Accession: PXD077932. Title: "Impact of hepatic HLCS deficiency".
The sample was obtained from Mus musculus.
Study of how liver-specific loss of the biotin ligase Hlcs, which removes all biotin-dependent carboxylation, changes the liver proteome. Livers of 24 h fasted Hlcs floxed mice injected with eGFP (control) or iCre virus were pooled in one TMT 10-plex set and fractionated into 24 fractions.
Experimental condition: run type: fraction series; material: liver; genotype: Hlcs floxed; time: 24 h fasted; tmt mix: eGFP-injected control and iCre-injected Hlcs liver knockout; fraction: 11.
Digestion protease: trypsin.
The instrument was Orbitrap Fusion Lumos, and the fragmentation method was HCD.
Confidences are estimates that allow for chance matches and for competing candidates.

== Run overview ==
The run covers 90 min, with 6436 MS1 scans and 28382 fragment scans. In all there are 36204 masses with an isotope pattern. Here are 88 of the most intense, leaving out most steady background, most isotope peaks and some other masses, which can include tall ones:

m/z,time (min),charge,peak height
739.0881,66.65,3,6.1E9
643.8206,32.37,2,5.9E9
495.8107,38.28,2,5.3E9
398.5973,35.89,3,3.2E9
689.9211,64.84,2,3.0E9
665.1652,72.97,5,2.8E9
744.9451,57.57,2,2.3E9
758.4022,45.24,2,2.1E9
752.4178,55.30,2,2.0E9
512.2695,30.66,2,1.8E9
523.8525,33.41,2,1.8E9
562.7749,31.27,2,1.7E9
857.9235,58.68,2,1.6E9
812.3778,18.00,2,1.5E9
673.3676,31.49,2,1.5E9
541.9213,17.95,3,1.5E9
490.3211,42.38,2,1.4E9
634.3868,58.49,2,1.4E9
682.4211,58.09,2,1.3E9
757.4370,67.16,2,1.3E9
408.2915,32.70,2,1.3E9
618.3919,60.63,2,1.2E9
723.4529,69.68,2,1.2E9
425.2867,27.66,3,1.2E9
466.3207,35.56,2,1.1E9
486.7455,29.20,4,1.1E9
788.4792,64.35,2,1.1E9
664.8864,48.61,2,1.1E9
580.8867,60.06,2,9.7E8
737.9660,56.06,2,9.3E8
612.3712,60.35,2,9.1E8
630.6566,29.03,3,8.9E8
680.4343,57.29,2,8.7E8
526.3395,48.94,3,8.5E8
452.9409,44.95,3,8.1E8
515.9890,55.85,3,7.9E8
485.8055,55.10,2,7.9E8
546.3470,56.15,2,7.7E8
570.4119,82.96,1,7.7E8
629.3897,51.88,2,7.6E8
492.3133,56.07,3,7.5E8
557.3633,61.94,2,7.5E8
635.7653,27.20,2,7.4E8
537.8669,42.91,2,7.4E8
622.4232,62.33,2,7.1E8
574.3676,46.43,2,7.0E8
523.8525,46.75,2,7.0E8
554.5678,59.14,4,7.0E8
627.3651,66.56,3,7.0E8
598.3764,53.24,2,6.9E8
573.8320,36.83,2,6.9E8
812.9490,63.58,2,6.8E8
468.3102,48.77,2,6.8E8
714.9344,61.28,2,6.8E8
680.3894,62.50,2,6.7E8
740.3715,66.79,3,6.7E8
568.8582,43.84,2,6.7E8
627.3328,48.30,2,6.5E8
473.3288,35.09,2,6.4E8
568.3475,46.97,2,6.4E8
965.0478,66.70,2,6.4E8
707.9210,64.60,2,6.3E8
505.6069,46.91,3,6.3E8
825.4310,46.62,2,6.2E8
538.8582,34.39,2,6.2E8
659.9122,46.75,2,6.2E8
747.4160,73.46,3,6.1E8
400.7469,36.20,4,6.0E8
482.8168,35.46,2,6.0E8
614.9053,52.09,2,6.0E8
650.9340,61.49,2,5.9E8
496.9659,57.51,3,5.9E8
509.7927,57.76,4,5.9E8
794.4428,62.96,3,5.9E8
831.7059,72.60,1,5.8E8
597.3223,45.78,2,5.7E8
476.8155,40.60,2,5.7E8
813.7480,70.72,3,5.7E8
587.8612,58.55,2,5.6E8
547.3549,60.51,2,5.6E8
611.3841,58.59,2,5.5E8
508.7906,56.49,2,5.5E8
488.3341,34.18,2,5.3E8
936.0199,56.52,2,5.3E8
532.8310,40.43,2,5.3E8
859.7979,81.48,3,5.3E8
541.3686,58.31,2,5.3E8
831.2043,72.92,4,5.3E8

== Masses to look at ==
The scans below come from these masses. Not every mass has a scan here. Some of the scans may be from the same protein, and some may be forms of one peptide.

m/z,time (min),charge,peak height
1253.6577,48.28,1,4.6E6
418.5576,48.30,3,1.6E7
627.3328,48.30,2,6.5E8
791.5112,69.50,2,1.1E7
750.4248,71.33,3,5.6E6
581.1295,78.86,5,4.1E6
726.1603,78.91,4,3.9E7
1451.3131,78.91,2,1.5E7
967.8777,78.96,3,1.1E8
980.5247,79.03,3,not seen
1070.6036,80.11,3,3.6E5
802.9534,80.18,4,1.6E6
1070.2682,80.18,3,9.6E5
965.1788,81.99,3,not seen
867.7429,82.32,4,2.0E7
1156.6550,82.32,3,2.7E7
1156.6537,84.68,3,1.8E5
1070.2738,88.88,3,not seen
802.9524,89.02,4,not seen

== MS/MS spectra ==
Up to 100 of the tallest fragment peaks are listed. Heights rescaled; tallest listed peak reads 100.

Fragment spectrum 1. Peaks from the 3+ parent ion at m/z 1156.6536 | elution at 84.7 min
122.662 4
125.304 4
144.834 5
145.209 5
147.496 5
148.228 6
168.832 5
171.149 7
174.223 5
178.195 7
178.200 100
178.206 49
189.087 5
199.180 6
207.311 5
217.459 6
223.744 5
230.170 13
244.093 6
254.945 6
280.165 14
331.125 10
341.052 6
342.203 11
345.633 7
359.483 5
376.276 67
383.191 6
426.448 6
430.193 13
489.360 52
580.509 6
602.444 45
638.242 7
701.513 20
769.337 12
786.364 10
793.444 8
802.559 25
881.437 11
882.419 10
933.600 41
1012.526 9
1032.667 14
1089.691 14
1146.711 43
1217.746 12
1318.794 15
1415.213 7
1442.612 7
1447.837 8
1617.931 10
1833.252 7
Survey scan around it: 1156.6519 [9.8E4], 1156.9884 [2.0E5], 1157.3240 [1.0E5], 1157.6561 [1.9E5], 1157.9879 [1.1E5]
Peak labels: 376.276 = y1, 489.360 = y2, 602.444 = y3, 701.513 = y4, 802.559 = y5, 933.600 = y6, 1032.667 = y7, 1089.691 = y8, 1146.711 = y9, 1217.746 = y10, 1318.794 = y11, 1447.837 = y12, 1617.931 = y14, 331.125 = b3, 430.193 = b4, 786.364 = b7, 1012.526 = b9, 769.337 = b7-17, 881.437 = b8-18, 882.419 = b8-17, 189.087 = a2, 244.093 = int. EN, 342.203 = int. DLL, 230.170 = intact tag
Best hit: SENVQDLLLLDVTPLSLGIETAGGVMTVLIK[TMT6plex] 0.99

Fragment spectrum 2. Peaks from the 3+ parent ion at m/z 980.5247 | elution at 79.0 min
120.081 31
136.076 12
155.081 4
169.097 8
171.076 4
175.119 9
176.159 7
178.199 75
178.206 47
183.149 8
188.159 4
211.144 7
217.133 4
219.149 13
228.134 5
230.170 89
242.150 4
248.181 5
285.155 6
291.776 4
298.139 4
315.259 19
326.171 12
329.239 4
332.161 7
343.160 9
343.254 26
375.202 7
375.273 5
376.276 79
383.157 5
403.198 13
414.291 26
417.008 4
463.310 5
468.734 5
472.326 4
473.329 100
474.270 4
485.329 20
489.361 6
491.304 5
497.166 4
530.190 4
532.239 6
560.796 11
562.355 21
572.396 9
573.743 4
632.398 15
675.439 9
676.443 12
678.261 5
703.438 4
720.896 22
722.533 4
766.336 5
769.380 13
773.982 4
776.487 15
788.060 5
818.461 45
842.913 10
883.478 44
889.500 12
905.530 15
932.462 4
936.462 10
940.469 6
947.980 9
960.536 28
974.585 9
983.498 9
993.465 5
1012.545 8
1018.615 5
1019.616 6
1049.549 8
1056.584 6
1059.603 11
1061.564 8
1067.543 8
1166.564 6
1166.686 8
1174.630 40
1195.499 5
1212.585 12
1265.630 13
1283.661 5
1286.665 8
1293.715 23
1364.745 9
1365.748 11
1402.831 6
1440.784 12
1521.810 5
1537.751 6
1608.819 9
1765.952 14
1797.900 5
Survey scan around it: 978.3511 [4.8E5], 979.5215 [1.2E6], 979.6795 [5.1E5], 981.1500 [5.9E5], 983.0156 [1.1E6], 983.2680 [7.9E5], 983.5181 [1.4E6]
Peak labels: 376.276 = y1, 473.329 = y2, 572.396 = y3, 974.585 = y7, 1402.831 = y11, 1765.952 = y14, 883.478 = y14(2+), 1061.564 = y18(2+), 343.254 = b1, 414.291 = b2, 485.329 = b3, 632.398 = b4, 703.438 = b5, 818.461 = b6, 889.500 = b7, 960.536 = b8, 1059.603 = b9, 1174.630 = b10, 1537.751 = b13, 315.259 = a1, 675.439 = a5, 169.097 = int. AP, 183.149 = int. PI-28, 211.144 = int. PI, 242.150 = int. AAV, 326.171 = int. DPI, 332.161 = int. PAY, 403.198 = int. APAY, 120.081 = imm(F), 136.076 = imm(Y), 230.170 = intact tag
Best hit: [TMT6plex]-IAAFADAAVDPIDFPLAPAYAVPK[TMT6plex] with a calcium ion in place of two protons (+37.947 Da); the site is not settled 0.90

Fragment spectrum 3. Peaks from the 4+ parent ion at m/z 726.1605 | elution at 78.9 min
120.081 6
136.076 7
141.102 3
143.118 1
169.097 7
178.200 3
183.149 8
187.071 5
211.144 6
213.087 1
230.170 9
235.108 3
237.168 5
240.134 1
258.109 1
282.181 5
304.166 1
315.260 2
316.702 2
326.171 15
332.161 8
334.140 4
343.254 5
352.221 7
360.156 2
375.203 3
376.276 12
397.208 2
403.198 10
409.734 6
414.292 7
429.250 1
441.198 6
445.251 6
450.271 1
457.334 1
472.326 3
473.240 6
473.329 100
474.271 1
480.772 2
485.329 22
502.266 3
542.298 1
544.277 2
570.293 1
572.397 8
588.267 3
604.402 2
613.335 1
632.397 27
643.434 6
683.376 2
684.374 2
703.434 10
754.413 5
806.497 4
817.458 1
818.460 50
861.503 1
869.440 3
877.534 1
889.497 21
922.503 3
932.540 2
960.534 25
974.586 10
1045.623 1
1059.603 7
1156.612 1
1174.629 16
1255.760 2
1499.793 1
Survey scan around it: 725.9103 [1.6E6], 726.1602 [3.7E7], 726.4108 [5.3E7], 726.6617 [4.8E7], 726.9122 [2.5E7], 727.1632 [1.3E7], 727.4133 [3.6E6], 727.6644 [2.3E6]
Compared with scan 2, this peptide measures about 37.94 Da lighter. The peaks in common include that scan's b7, b8, b9, b10, y1, y2, y3 and y7. Moved by the same mass: that scan's b13 to 1499.793.
Peak labels: 376.276 = y1, 473.329 = y2, 237.168 = y2(2+), 572.397 = y3, 643.434 = y4, 806.497 = y5, 877.534 = y6, 974.586 = y7, 1045.623 = y8, 1255.760 = y10, 343.254 = b1, 414.292 = b2, 485.329 = b3, 632.397 = b4, 703.434 = b5, 818.460 = b6, 889.497 = b7, 960.534 = b8, 1059.603 = b9, 1174.629 = b10, 1499.793 = b13, 1156.612 = b10-18, 315.260 = a1, 457.334 = a3, 604.402 = a4, 861.503 = a7, 932.540 = a8, 141.102 = int. AP-28, 169.097 = int. AP, 183.149 = int. PI-28, 187.071 = int. AD, 211.144 = int. PI, 213.087 = int. DP, 235.108 = int. AY, 240.134 = int. APA, 258.109 = int. ADA, 282.181 = int. PLA, 326.171 = int. DPI, 332.161 = int. PAY, 334.140 = int. FAD, 360.156 = int. DFP, 403.198 = int. APAY, 429.250 = int. FPLA, 441.198 = int. DPID, 450.271 = int. PLAPA, 473.240 = int. PIDF, 502.266 = int. PAYAV, 570.293 = int. PIDFP, 613.335 = int. PLAPAY, 683.376 = int. PIDFPL, 120.081 = imm(F), 136.076 = imm(Y), 230.170 = intact tag
Best hit: [TMT6plex]-IAAFADAAVDPIDFPLAPAYAVPK[TMT6plex] 0.99

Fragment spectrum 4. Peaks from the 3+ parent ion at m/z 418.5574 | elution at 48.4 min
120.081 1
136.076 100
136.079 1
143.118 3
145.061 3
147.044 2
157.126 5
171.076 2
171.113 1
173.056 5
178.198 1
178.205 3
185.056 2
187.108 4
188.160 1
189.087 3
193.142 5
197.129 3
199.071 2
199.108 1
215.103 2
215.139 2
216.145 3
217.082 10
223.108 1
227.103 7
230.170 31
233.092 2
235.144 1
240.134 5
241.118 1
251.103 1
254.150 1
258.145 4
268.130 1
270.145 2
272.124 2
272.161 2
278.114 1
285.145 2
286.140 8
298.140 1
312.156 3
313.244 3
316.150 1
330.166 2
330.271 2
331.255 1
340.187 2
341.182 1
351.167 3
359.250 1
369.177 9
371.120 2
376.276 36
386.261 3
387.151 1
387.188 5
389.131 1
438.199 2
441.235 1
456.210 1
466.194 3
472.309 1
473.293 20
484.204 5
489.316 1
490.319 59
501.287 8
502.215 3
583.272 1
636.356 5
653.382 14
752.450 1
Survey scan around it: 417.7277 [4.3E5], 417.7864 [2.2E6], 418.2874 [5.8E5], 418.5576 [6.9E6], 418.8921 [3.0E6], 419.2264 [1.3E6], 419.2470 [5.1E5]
Peak labels: 376.276 = y1, 490.319 = y2, 653.382 = y3, 752.450 = y4, 173.056 = b2, 286.140 = b3, 387.188 = b4, 502.215 = b5, 359.250 = y1-17, 472.309 = y2-18, 473.293 = y2-17, 636.356 = y3-17, 268.130 = b3-18, 369.177 = b4-18, 484.204 = b5-18, 583.272 = b6-18, 145.061 = a2, 258.145 = a3, 143.118 = int. GL-28, 171.113 = int. GL, 187.108 = int. DV-28, 189.087 = int. TD-28, 197.129 = int. LT-18, 199.071 = int. TD-18, 215.103 = int. DV, 215.139 = int. LT, 217.082 = int. TD, 254.150 = int. GLT-18, 272.161 = int. GLT, 278.114 = int. YN, 298.140 = int. TDV-18, 312.156 = int. LTD-18, 316.150 = int. TDV, 330.166 = int. LTD, 136.076 = imm(Y), 230.170 = intact tag
Best hit: DGLTDVYNK[TMT6plex] 0.99

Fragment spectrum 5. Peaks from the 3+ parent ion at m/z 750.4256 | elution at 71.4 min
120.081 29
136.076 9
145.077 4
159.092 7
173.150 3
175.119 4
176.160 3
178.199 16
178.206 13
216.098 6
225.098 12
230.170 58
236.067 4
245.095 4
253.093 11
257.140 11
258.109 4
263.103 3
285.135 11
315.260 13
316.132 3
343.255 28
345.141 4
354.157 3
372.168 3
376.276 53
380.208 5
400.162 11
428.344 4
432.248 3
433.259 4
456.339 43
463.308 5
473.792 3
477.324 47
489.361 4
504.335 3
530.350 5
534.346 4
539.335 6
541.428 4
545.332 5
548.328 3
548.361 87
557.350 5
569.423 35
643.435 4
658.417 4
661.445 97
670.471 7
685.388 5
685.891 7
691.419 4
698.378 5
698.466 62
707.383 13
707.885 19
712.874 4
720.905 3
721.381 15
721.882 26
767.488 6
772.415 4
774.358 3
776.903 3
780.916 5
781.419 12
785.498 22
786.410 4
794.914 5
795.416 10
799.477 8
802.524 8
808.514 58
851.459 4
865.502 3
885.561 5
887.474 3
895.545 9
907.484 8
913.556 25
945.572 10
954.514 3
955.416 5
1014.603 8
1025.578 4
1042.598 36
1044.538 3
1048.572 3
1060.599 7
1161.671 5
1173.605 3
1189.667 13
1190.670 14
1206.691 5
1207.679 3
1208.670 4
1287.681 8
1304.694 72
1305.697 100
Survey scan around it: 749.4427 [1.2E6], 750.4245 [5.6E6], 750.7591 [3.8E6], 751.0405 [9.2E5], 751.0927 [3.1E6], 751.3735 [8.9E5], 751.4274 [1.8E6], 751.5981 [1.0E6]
Peak labels: 376.276 = y1, 477.324 = y2, 548.361 = y3, 661.445 = y4, 808.514 = y5, 945.572 = y6, 1060.599 = y7, 1207.679 = y8, 343.255 = b1, 456.339 = b2, 569.423 = b3, 698.466 = b4, 785.498 = b5, 913.556 = b6, 1042.598 = b7, 1189.667 = b8, 1304.694 = b9, 721.381 = b10(2+), 794.914 = b11(2+), 851.459 = b12(2+), 530.350 = y3-18, 643.435 = y4-18, 767.488 = b5-18, 895.545 = b6-18, 1025.578 = b7-17, 712.874 = b10-17(2+), 315.260 = a1, 428.344 = a2, 541.428 = a3, 670.471 = a4, 885.561 = a6, 1014.603 = a7, 1161.671 = a8, 216.098 = int. SQ, 225.098 = int. DH-28, 253.093 = int. DH, 257.140 = int. HF-28, 258.109 = int. QE, 263.103 = int. FD, 285.135 = int. HF, 345.141 = int. ESQ, 400.162 = int. FDH, 120.081 = imm(F), 230.170 = intact tag, 721.882 = b10(2+) iso1, 1190.670 = b8 iso1, 1305.697 = b9 iso1
Best hit: [TMT6plex]-LLLESQEFDHFLATK[TMT6plex] 0.99

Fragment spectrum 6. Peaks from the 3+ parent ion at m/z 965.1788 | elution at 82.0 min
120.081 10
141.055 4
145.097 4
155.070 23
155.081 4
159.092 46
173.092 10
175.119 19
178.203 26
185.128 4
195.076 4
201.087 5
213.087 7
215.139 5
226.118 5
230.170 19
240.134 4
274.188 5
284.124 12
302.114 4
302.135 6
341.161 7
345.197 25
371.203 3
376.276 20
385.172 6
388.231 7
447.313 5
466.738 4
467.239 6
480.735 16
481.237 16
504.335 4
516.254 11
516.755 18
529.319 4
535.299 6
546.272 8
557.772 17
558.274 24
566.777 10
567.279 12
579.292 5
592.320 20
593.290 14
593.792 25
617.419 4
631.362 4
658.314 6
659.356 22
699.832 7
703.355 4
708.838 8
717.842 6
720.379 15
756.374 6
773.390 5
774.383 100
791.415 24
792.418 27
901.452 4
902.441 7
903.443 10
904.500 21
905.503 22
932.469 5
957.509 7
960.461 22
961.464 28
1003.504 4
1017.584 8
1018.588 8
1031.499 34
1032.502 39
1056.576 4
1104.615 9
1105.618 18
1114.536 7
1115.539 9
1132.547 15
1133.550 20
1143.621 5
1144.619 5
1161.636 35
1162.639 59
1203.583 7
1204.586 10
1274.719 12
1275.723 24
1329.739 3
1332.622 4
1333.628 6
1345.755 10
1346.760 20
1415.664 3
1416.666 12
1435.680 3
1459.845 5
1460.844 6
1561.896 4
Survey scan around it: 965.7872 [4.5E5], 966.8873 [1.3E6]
Peak labels: 175.119 = y1, 274.188 = y2, 388.231 = y3, 535.299 = y4, 592.320 = y5, 720.379 = y6, 791.415 = y7, 904.500 = y8, 1017.584 = y9, 1104.615 = y10, 1161.636 = y11, 1274.719 = y12, 1345.755 = y13, 345.197 = b1, 546.272 = b4, 659.356 = b5, 774.383 = b6, 960.461 = b7, 1031.499 = b8, 1132.547 = b9, 1203.583 = b10, 1332.622 = b11, 371.203 = y3-17, 703.355 = y6-17, 1143.621 = y11-18, 1144.619 = y11-17, 756.374 = b6-18, 1114.536 = b9-18, 1415.664 = b12-18, 631.362 = a5, 932.469 = a7, 1003.504 = a8, 145.097 = int. AT-28, 155.081 = int. AT-18, 173.092 = int. AT, 185.128 = int. LA, 201.087 = int. AE, 215.139 = int. TL, 284.124 = int. TAE-18, 302.114 = int. DW, 302.135 = int. TAE, 120.081 = imm(F), 159.092 = imm(W), 230.170 = intact tag, 792.418 = y7 iso1, 905.503 = y8 iso1, 961.464 = b7 iso1, 1018.588 = y9 iso1, 1032.502 = b8 iso1, 1105.618 = y10 iso1, 1115.539 = b9-18 iso1, 1133.550 = b9 iso1, 1162.639 = y11 iso1, 1204.586 = b10 iso1, 1275.723 = y12 iso1, 1333.628 = b11 iso1, 1346.760 = y13 iso1, 1416.666 = b12-18 iso1
Best hit: [TMT6plex]-N[Deamidated]GSGLDWATAETLALGSLLAQGFNVR with an M+2 precursor 0.90

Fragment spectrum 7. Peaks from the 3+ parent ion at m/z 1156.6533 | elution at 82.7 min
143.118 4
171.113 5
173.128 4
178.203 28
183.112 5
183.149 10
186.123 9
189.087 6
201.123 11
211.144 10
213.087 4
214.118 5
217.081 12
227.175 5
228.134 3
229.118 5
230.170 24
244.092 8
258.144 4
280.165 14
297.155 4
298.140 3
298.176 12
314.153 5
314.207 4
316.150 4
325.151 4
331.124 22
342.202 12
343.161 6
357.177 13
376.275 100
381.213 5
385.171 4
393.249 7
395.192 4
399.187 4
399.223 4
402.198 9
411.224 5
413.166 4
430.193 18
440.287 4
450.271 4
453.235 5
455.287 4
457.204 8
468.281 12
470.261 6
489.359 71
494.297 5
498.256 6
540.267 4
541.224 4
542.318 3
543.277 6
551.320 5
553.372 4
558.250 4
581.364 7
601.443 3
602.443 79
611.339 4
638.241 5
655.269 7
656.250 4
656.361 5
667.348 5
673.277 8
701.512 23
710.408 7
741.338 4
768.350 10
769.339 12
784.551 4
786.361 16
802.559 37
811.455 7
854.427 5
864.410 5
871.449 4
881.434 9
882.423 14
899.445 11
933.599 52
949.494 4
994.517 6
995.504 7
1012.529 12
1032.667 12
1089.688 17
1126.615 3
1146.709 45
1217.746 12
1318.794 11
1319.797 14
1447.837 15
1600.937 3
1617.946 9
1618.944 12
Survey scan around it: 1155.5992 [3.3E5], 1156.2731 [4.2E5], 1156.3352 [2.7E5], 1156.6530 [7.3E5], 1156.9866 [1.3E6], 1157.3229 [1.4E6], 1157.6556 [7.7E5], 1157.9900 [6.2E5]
The same precursor as scan 1, but 2 min earlier. Recurring here: that scan's y6, y7, y8, y9, y10, y11, y12 and y14.
Peak labels: 376.275 = y1, 489.359 = y2, 602.443 = y3, 701.512 = y4, 802.559 = y5, 933.599 = y6, 1032.667 = y7, 1089.688 = y8, 1146.709 = y9, 1217.746 = y10, 1318.794 = y11, 1447.837 = y12, 1617.946 = y14, 217.081 = b2, 331.124 = b3, 430.193 = b4, 558.250 = b5, 673.277 = b6, 786.361 = b7, 899.445 = b8, 1012.529 = b9, 784.551 = y5-18, 413.166 = b4-17, 541.224 = b5-17, 655.269 = b6-18, 656.250 = b6-17, 768.350 = b7-18, 769.339 = b7-17, 881.434 = b8-18, 882.423 = b8-17, 994.517 = b9-18, 995.504 = b9-17, 189.087 = a2, 402.198 = a4, 871.449 = a8, 143.118 = int. LG-28, 171.113 = int. LG, 173.128 = int. VT-28, 183.112 = int. VT-18, 183.149 = int. PL-28, 186.123 = int. NV-28, 201.123 = int. VT, 211.144 = int. PL, 214.118 = int. NV, 227.175 = int. LL, 228.134 = int. VQ, 229.118 = int. DL, 244.092 = int. EN, 258.144 = int. SLG, 280.165 = int. VTP-18, 298.140 = int. DVT-18, 298.176 = int. VTP, 314.207 = int. LSL, 316.150 = int. DVT, 325.151 = int. ENV-18, 342.202 = int. DLL, 343.161 = int. ENV, 357.177 = int. QDL, 399.223 = int. TPLS, 455.287 = int. DLLL, 457.204 = int. NVQD, 468.281 = int. PLSLG, 470.261 = int. QDLL, 581.364 = int. PLSLGI, 230.170 = intact tag, 1319.797 = y11 iso1, 1618.944 = y14 iso1
Best hit: SENVQDLLLLDVTPLSLGIETAGGVMTVLIK[TMT6plex] 0.99

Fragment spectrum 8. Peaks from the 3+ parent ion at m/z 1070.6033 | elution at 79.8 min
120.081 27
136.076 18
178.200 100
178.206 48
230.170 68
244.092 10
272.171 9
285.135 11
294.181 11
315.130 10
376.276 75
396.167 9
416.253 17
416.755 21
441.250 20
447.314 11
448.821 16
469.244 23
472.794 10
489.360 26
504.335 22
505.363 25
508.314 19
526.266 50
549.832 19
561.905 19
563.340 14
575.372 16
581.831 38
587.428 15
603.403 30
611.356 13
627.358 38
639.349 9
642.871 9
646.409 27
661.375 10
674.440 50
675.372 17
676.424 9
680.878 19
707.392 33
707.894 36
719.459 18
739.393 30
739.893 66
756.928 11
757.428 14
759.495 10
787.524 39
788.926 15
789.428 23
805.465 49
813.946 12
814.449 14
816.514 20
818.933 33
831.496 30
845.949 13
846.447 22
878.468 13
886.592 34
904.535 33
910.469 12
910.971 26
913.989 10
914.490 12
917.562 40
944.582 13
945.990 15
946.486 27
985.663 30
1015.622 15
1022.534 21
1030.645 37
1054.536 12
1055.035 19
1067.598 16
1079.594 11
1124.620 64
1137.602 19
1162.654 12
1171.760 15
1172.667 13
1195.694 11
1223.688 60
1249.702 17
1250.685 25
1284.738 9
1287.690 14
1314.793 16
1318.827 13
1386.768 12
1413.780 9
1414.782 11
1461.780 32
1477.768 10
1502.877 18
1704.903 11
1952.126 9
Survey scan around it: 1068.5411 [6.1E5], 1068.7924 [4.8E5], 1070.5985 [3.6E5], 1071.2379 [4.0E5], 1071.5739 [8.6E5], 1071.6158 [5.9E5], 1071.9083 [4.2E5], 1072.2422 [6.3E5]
Peak labels: 376.276 = y1, 489.360 = y2, 603.403 = y3, 674.440 = y4, 787.524 = y5, 886.592 = y6, 985.663 = y7, 1171.760 = y9, 1318.827 = y10, 587.428 = b1, 831.496 = b3, 416.253 = b3(2+), 944.582 = b4, 472.794 = b4(2+), 1015.622 = b5, 508.314 = b5(2+), 1162.654 = b6, 581.831 = b6(2+), 1477.768 = b8, 739.393 = b8(2+), 788.926 = b9(2+), 845.949 = b10(2+), 910.469 = b11(2+), 945.990 = b12(2+), 1284.738 = b7-64, 1413.780 = b8-64, 315.130 = int. NEA, 120.081 = imm(F), 230.170 = intact tag, 416.755 = b3(2+) iso1, 739.893 = b8(2+) iso1, 789.428 = b9(2+) iso1, 846.447 = b10(2+) iso1, 910.971 = b11(2+) iso1, 946.486 = b12(2+) iso1, 1414.782 = b8-64 iso1
Best hit: [TMT6plex]-K[TMT6plex]EDIAM[Oxidation]WEVNEAFSVVVLANIK[TMT6plex] with an M+1 precursor 0.99

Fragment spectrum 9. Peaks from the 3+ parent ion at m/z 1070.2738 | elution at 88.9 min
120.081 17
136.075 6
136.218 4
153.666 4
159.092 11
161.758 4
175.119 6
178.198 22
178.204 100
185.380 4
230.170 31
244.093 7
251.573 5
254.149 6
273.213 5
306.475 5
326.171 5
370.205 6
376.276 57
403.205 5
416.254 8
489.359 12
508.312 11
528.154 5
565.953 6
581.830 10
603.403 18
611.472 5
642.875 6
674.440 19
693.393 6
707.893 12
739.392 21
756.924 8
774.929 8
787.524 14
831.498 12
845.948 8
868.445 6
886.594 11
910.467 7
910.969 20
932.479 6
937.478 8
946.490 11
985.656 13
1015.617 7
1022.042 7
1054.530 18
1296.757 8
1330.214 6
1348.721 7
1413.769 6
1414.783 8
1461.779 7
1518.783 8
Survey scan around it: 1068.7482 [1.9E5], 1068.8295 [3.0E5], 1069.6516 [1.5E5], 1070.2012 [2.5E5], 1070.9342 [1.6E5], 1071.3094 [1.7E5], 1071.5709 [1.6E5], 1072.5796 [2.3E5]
Peak labels: 376.276 = y1, 489.359 = y2, 603.403 = y3, 674.440 = y4, 787.524 = y5, 886.594 = y6, 985.656 = y7, 831.498 = b3, 416.254 = b3(2+), 1015.617 = b5, 508.312 = b5(2+), 581.830 = b6(2+), 739.392 = b8(2+), 845.948 = b10(2+), 910.467 = b11(2+), 1413.769 = b8-64, 937.478 = b12-17(2+), 1054.530 = b14-17(2+), 244.093 = int. NE, 120.081 = imm(F), 159.092 = imm(W), 230.170 = intact tag, 1414.783 = b8-64 iso1
Best hit: [TMT6plex]-K[TMT6plex]EDIAM[Oxidation]WEVNEAFSVVVLANIK[TMT6plex] 0.90

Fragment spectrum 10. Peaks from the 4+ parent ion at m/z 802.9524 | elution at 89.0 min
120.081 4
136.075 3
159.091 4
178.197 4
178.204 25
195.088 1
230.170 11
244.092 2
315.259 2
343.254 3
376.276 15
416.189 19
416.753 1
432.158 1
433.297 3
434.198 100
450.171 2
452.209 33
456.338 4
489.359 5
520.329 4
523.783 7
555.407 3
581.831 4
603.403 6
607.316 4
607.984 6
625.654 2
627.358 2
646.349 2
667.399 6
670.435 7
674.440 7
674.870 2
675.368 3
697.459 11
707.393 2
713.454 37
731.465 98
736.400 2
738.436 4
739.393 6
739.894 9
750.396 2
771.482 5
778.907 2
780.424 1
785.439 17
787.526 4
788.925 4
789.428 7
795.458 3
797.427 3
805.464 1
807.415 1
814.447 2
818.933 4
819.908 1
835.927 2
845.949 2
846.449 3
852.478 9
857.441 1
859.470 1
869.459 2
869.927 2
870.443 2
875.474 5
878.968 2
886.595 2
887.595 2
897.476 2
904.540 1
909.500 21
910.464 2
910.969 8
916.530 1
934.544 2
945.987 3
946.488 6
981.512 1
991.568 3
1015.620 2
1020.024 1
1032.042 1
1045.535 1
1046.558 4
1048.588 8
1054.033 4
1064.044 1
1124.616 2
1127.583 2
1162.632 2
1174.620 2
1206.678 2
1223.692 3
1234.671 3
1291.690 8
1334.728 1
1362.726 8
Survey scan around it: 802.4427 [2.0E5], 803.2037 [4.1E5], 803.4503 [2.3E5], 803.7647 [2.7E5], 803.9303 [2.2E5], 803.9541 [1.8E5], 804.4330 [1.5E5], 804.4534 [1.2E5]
Same neutral mass as scan 9, at another charge and at about the same time. Recurring here: scan 9's b10(2+), b11(2+), y1, y2, y3, y4, y5 and y6.
Peak labels: 376.276 = y1, 489.359 = y2, 603.403 = y3, 674.440 = y4, 787.526 = y5, 886.595 = y6, 1015.620 = b5, 581.831 = b6(2+), 674.870 = b7(2+), 739.393 = b8(2+), 788.925 = b9(2+), 845.949 = b10(2+), 910.464 = b11(2+), 945.987 = b12(2+), 1054.033 = b14-18(2+), 120.081 = imm(F), 159.091 = imm(W), 230.170 = intact tag, 739.894 = b8(2+) iso1, 789.428 = b9(2+) iso1, 846.449 = b10(2+) iso1, 946.488 = b12(2+) iso1
Best hit: [TMT6plex]-K[TMT6plex]EDIAM[Oxidation]WEVNEAFSVVVLANIK[TMT6plex] 0.90
Another precursor seems to contribute: [TMT6plex]-IIVDTYGGWGAHGGGAFSGK[TMT6plex], 3+, precursor 803.43. Ions: 433.297 = y2, 456.338 = b2, 520.329 = y3, 555.407 = b3, 667.399 = y4, 670.435 = b4, 738.436 = y5, 771.482 = b5, 795.458 = y6, 852.478 = y7, 909.500 = y8, 934.544 = b6, 991.568 = b7, 1046.558 = y9, 1048.588 = b8, 1174.620 = y11, 1234.671 = b9, 1291.690 = b10, 1362.726 = b11

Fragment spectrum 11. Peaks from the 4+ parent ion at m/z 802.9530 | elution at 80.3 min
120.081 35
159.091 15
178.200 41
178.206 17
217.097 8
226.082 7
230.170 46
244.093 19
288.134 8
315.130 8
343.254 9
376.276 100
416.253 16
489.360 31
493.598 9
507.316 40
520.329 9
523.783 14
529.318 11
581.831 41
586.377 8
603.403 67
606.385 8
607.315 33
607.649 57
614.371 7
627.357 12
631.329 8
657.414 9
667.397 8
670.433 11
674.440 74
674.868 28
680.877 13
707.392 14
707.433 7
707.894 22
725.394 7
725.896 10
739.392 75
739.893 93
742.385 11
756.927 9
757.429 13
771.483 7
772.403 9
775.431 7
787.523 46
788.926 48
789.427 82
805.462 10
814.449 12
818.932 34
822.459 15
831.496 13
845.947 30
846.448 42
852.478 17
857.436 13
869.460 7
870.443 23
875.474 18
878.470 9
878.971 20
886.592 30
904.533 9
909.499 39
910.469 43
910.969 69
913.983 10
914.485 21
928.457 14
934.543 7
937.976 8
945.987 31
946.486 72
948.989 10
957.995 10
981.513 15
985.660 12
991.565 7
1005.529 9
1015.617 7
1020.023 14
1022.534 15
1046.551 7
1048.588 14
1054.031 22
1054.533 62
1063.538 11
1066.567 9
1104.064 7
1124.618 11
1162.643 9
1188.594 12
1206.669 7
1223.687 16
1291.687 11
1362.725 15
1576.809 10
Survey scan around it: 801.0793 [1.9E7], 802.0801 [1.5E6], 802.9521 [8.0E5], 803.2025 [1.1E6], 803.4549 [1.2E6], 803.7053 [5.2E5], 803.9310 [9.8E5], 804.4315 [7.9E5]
Same precursor as scan 10, but 9 min earlier. Recurring here: that scan's b11(2+), b12(2+), y1, y2, y3, y4, y5 and y6.
Peak labels: 376.276 = y1, 489.360 = y2, 603.403 = y3, 674.440 = y4, 787.523 = y5, 886.592 = y6, 985.660 = y7, 831.496 = b3, 416.253 = b3(2+), 1015.617 = b5, 1162.643 = b6, 581.831 = b6(2+), 674.868 = b7(2+), 739.392 = b8(2+), 788.926 = b9(2+), 845.947 = b10(2+), 910.469 = b11(2+), 945.987 = b12(2+), 657.414 = y4-17, 1054.031 = b14-18(2+), 1054.533 = b14-17(2+), 1104.064 = b15-17(2+), 315.130 = int. NEA, 120.081 = imm(F), 159.091 = imm(W), 230.170 = intact tag, 739.893 = b8(2+) iso1, 789.427 = b9(2+) iso1, 846.448 = b10(2+) iso1, 910.969 = b11(2+) iso1
Best hit: [TMT6plex]-K[TMT6plex]EDIAM[Oxidation]WEVNEAFSVVVLANIK[TMT6plex] 0.99

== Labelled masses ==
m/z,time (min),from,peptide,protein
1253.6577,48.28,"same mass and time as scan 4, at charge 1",DGLTDVYNK[TMT6plex],Acat1
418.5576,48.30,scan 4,DGLTDVYNK[TMT6plex],Acat1
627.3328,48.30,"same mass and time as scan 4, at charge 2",DGLTDVYNK[TMT6plex],Acat1
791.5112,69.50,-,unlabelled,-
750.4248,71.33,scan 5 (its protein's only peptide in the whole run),[TMT6plex]-LLLESQEFDHFLATK[TMT6plex],Dhtkd1 (rests on one peptide)
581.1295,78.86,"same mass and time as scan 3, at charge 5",[TMT6plex]-IAAFADAAVDPIDFPLAPAYAVPK[TMT6plex],Acat1
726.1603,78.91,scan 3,[TMT6plex]-IAAFADAAVDPIDFPLAPAYAVPK[TMT6plex],Acat1
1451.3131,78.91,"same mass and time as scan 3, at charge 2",[TMT6plex]-IAAFADAAVDPIDFPLAPAYAVPK[TMT6plex],Acat1
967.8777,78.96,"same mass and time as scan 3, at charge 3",[TMT6plex]-IAAFADAAVDPIDFPLAPAYAVPK[TMT6plex],Acat1
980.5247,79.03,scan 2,[TMT6plex]-IAAFADAAVDPIDFPLAPAYAVPK[TMT6plex] with a calcium ion in place of two protons (+37.947 Da) (unlocalised),Acat1
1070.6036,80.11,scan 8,[TMT6plex]-K[TMT6plex]EDIAM[Oxidation]WEVNEAFSVVVLANIK[TMT6plex] with an M+1 precursor,Acat1
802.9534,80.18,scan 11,[TMT6plex]-K[TMT6plex]EDIAM[Oxidation]WEVNEAFSVVVLANIK[TMT6plex],Acat1
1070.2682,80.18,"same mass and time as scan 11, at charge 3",[TMT6plex]-K[TMT6plex]EDIAM[Oxidation]WEVNEAFSVVVLANIK[TMT6plex],Acat1
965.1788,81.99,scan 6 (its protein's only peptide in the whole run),[TMT6plex]-N[Deamidated]GSGLDWATAETLALGSLLAQGFNVR with an M+2 precursor,Dhtkd1 (rests on one peptide)
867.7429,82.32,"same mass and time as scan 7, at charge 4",SENVQDLLLLDVTPLSLGIETAGGVMTVLIK[TMT6plex],Hspa8
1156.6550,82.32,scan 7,SENVQDLLLLDVTPLSLGIETAGGVMTVLIK[TMT6plex],Hspa8
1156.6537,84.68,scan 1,SENVQDLLLLDVTPLSLGIETAGGVMTVLIK[TMT6plex],Hspa8
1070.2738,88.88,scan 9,[TMT6plex]-K[TMT6plex]EDIAM[Oxidation]WEVNEAFSVVVLANIK[TMT6plex],Acat1
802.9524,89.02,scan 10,[TMT6plex]-K[TMT6plex]EDIAM[Oxidation]WEVNEAFSVVVLANIK[TMT6plex],Acat1

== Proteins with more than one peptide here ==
- Scans 2, 3, 4, 8, 9, 10 and 11: 3 peptides of Acetyl-CoA acetyltransferase, mitochondrial (Acat1, Q8QZT1). These scans cover residues 179-187, 309-332 and 341-362 of its 424 residues.
- Scans 5 and 6: 2 peptides of 2-oxoadipate dehydrogenase complex component E1 (Dhtkd1, A2ATU0). These scans cover residues 170-184 and 566-591 of its 921 residues.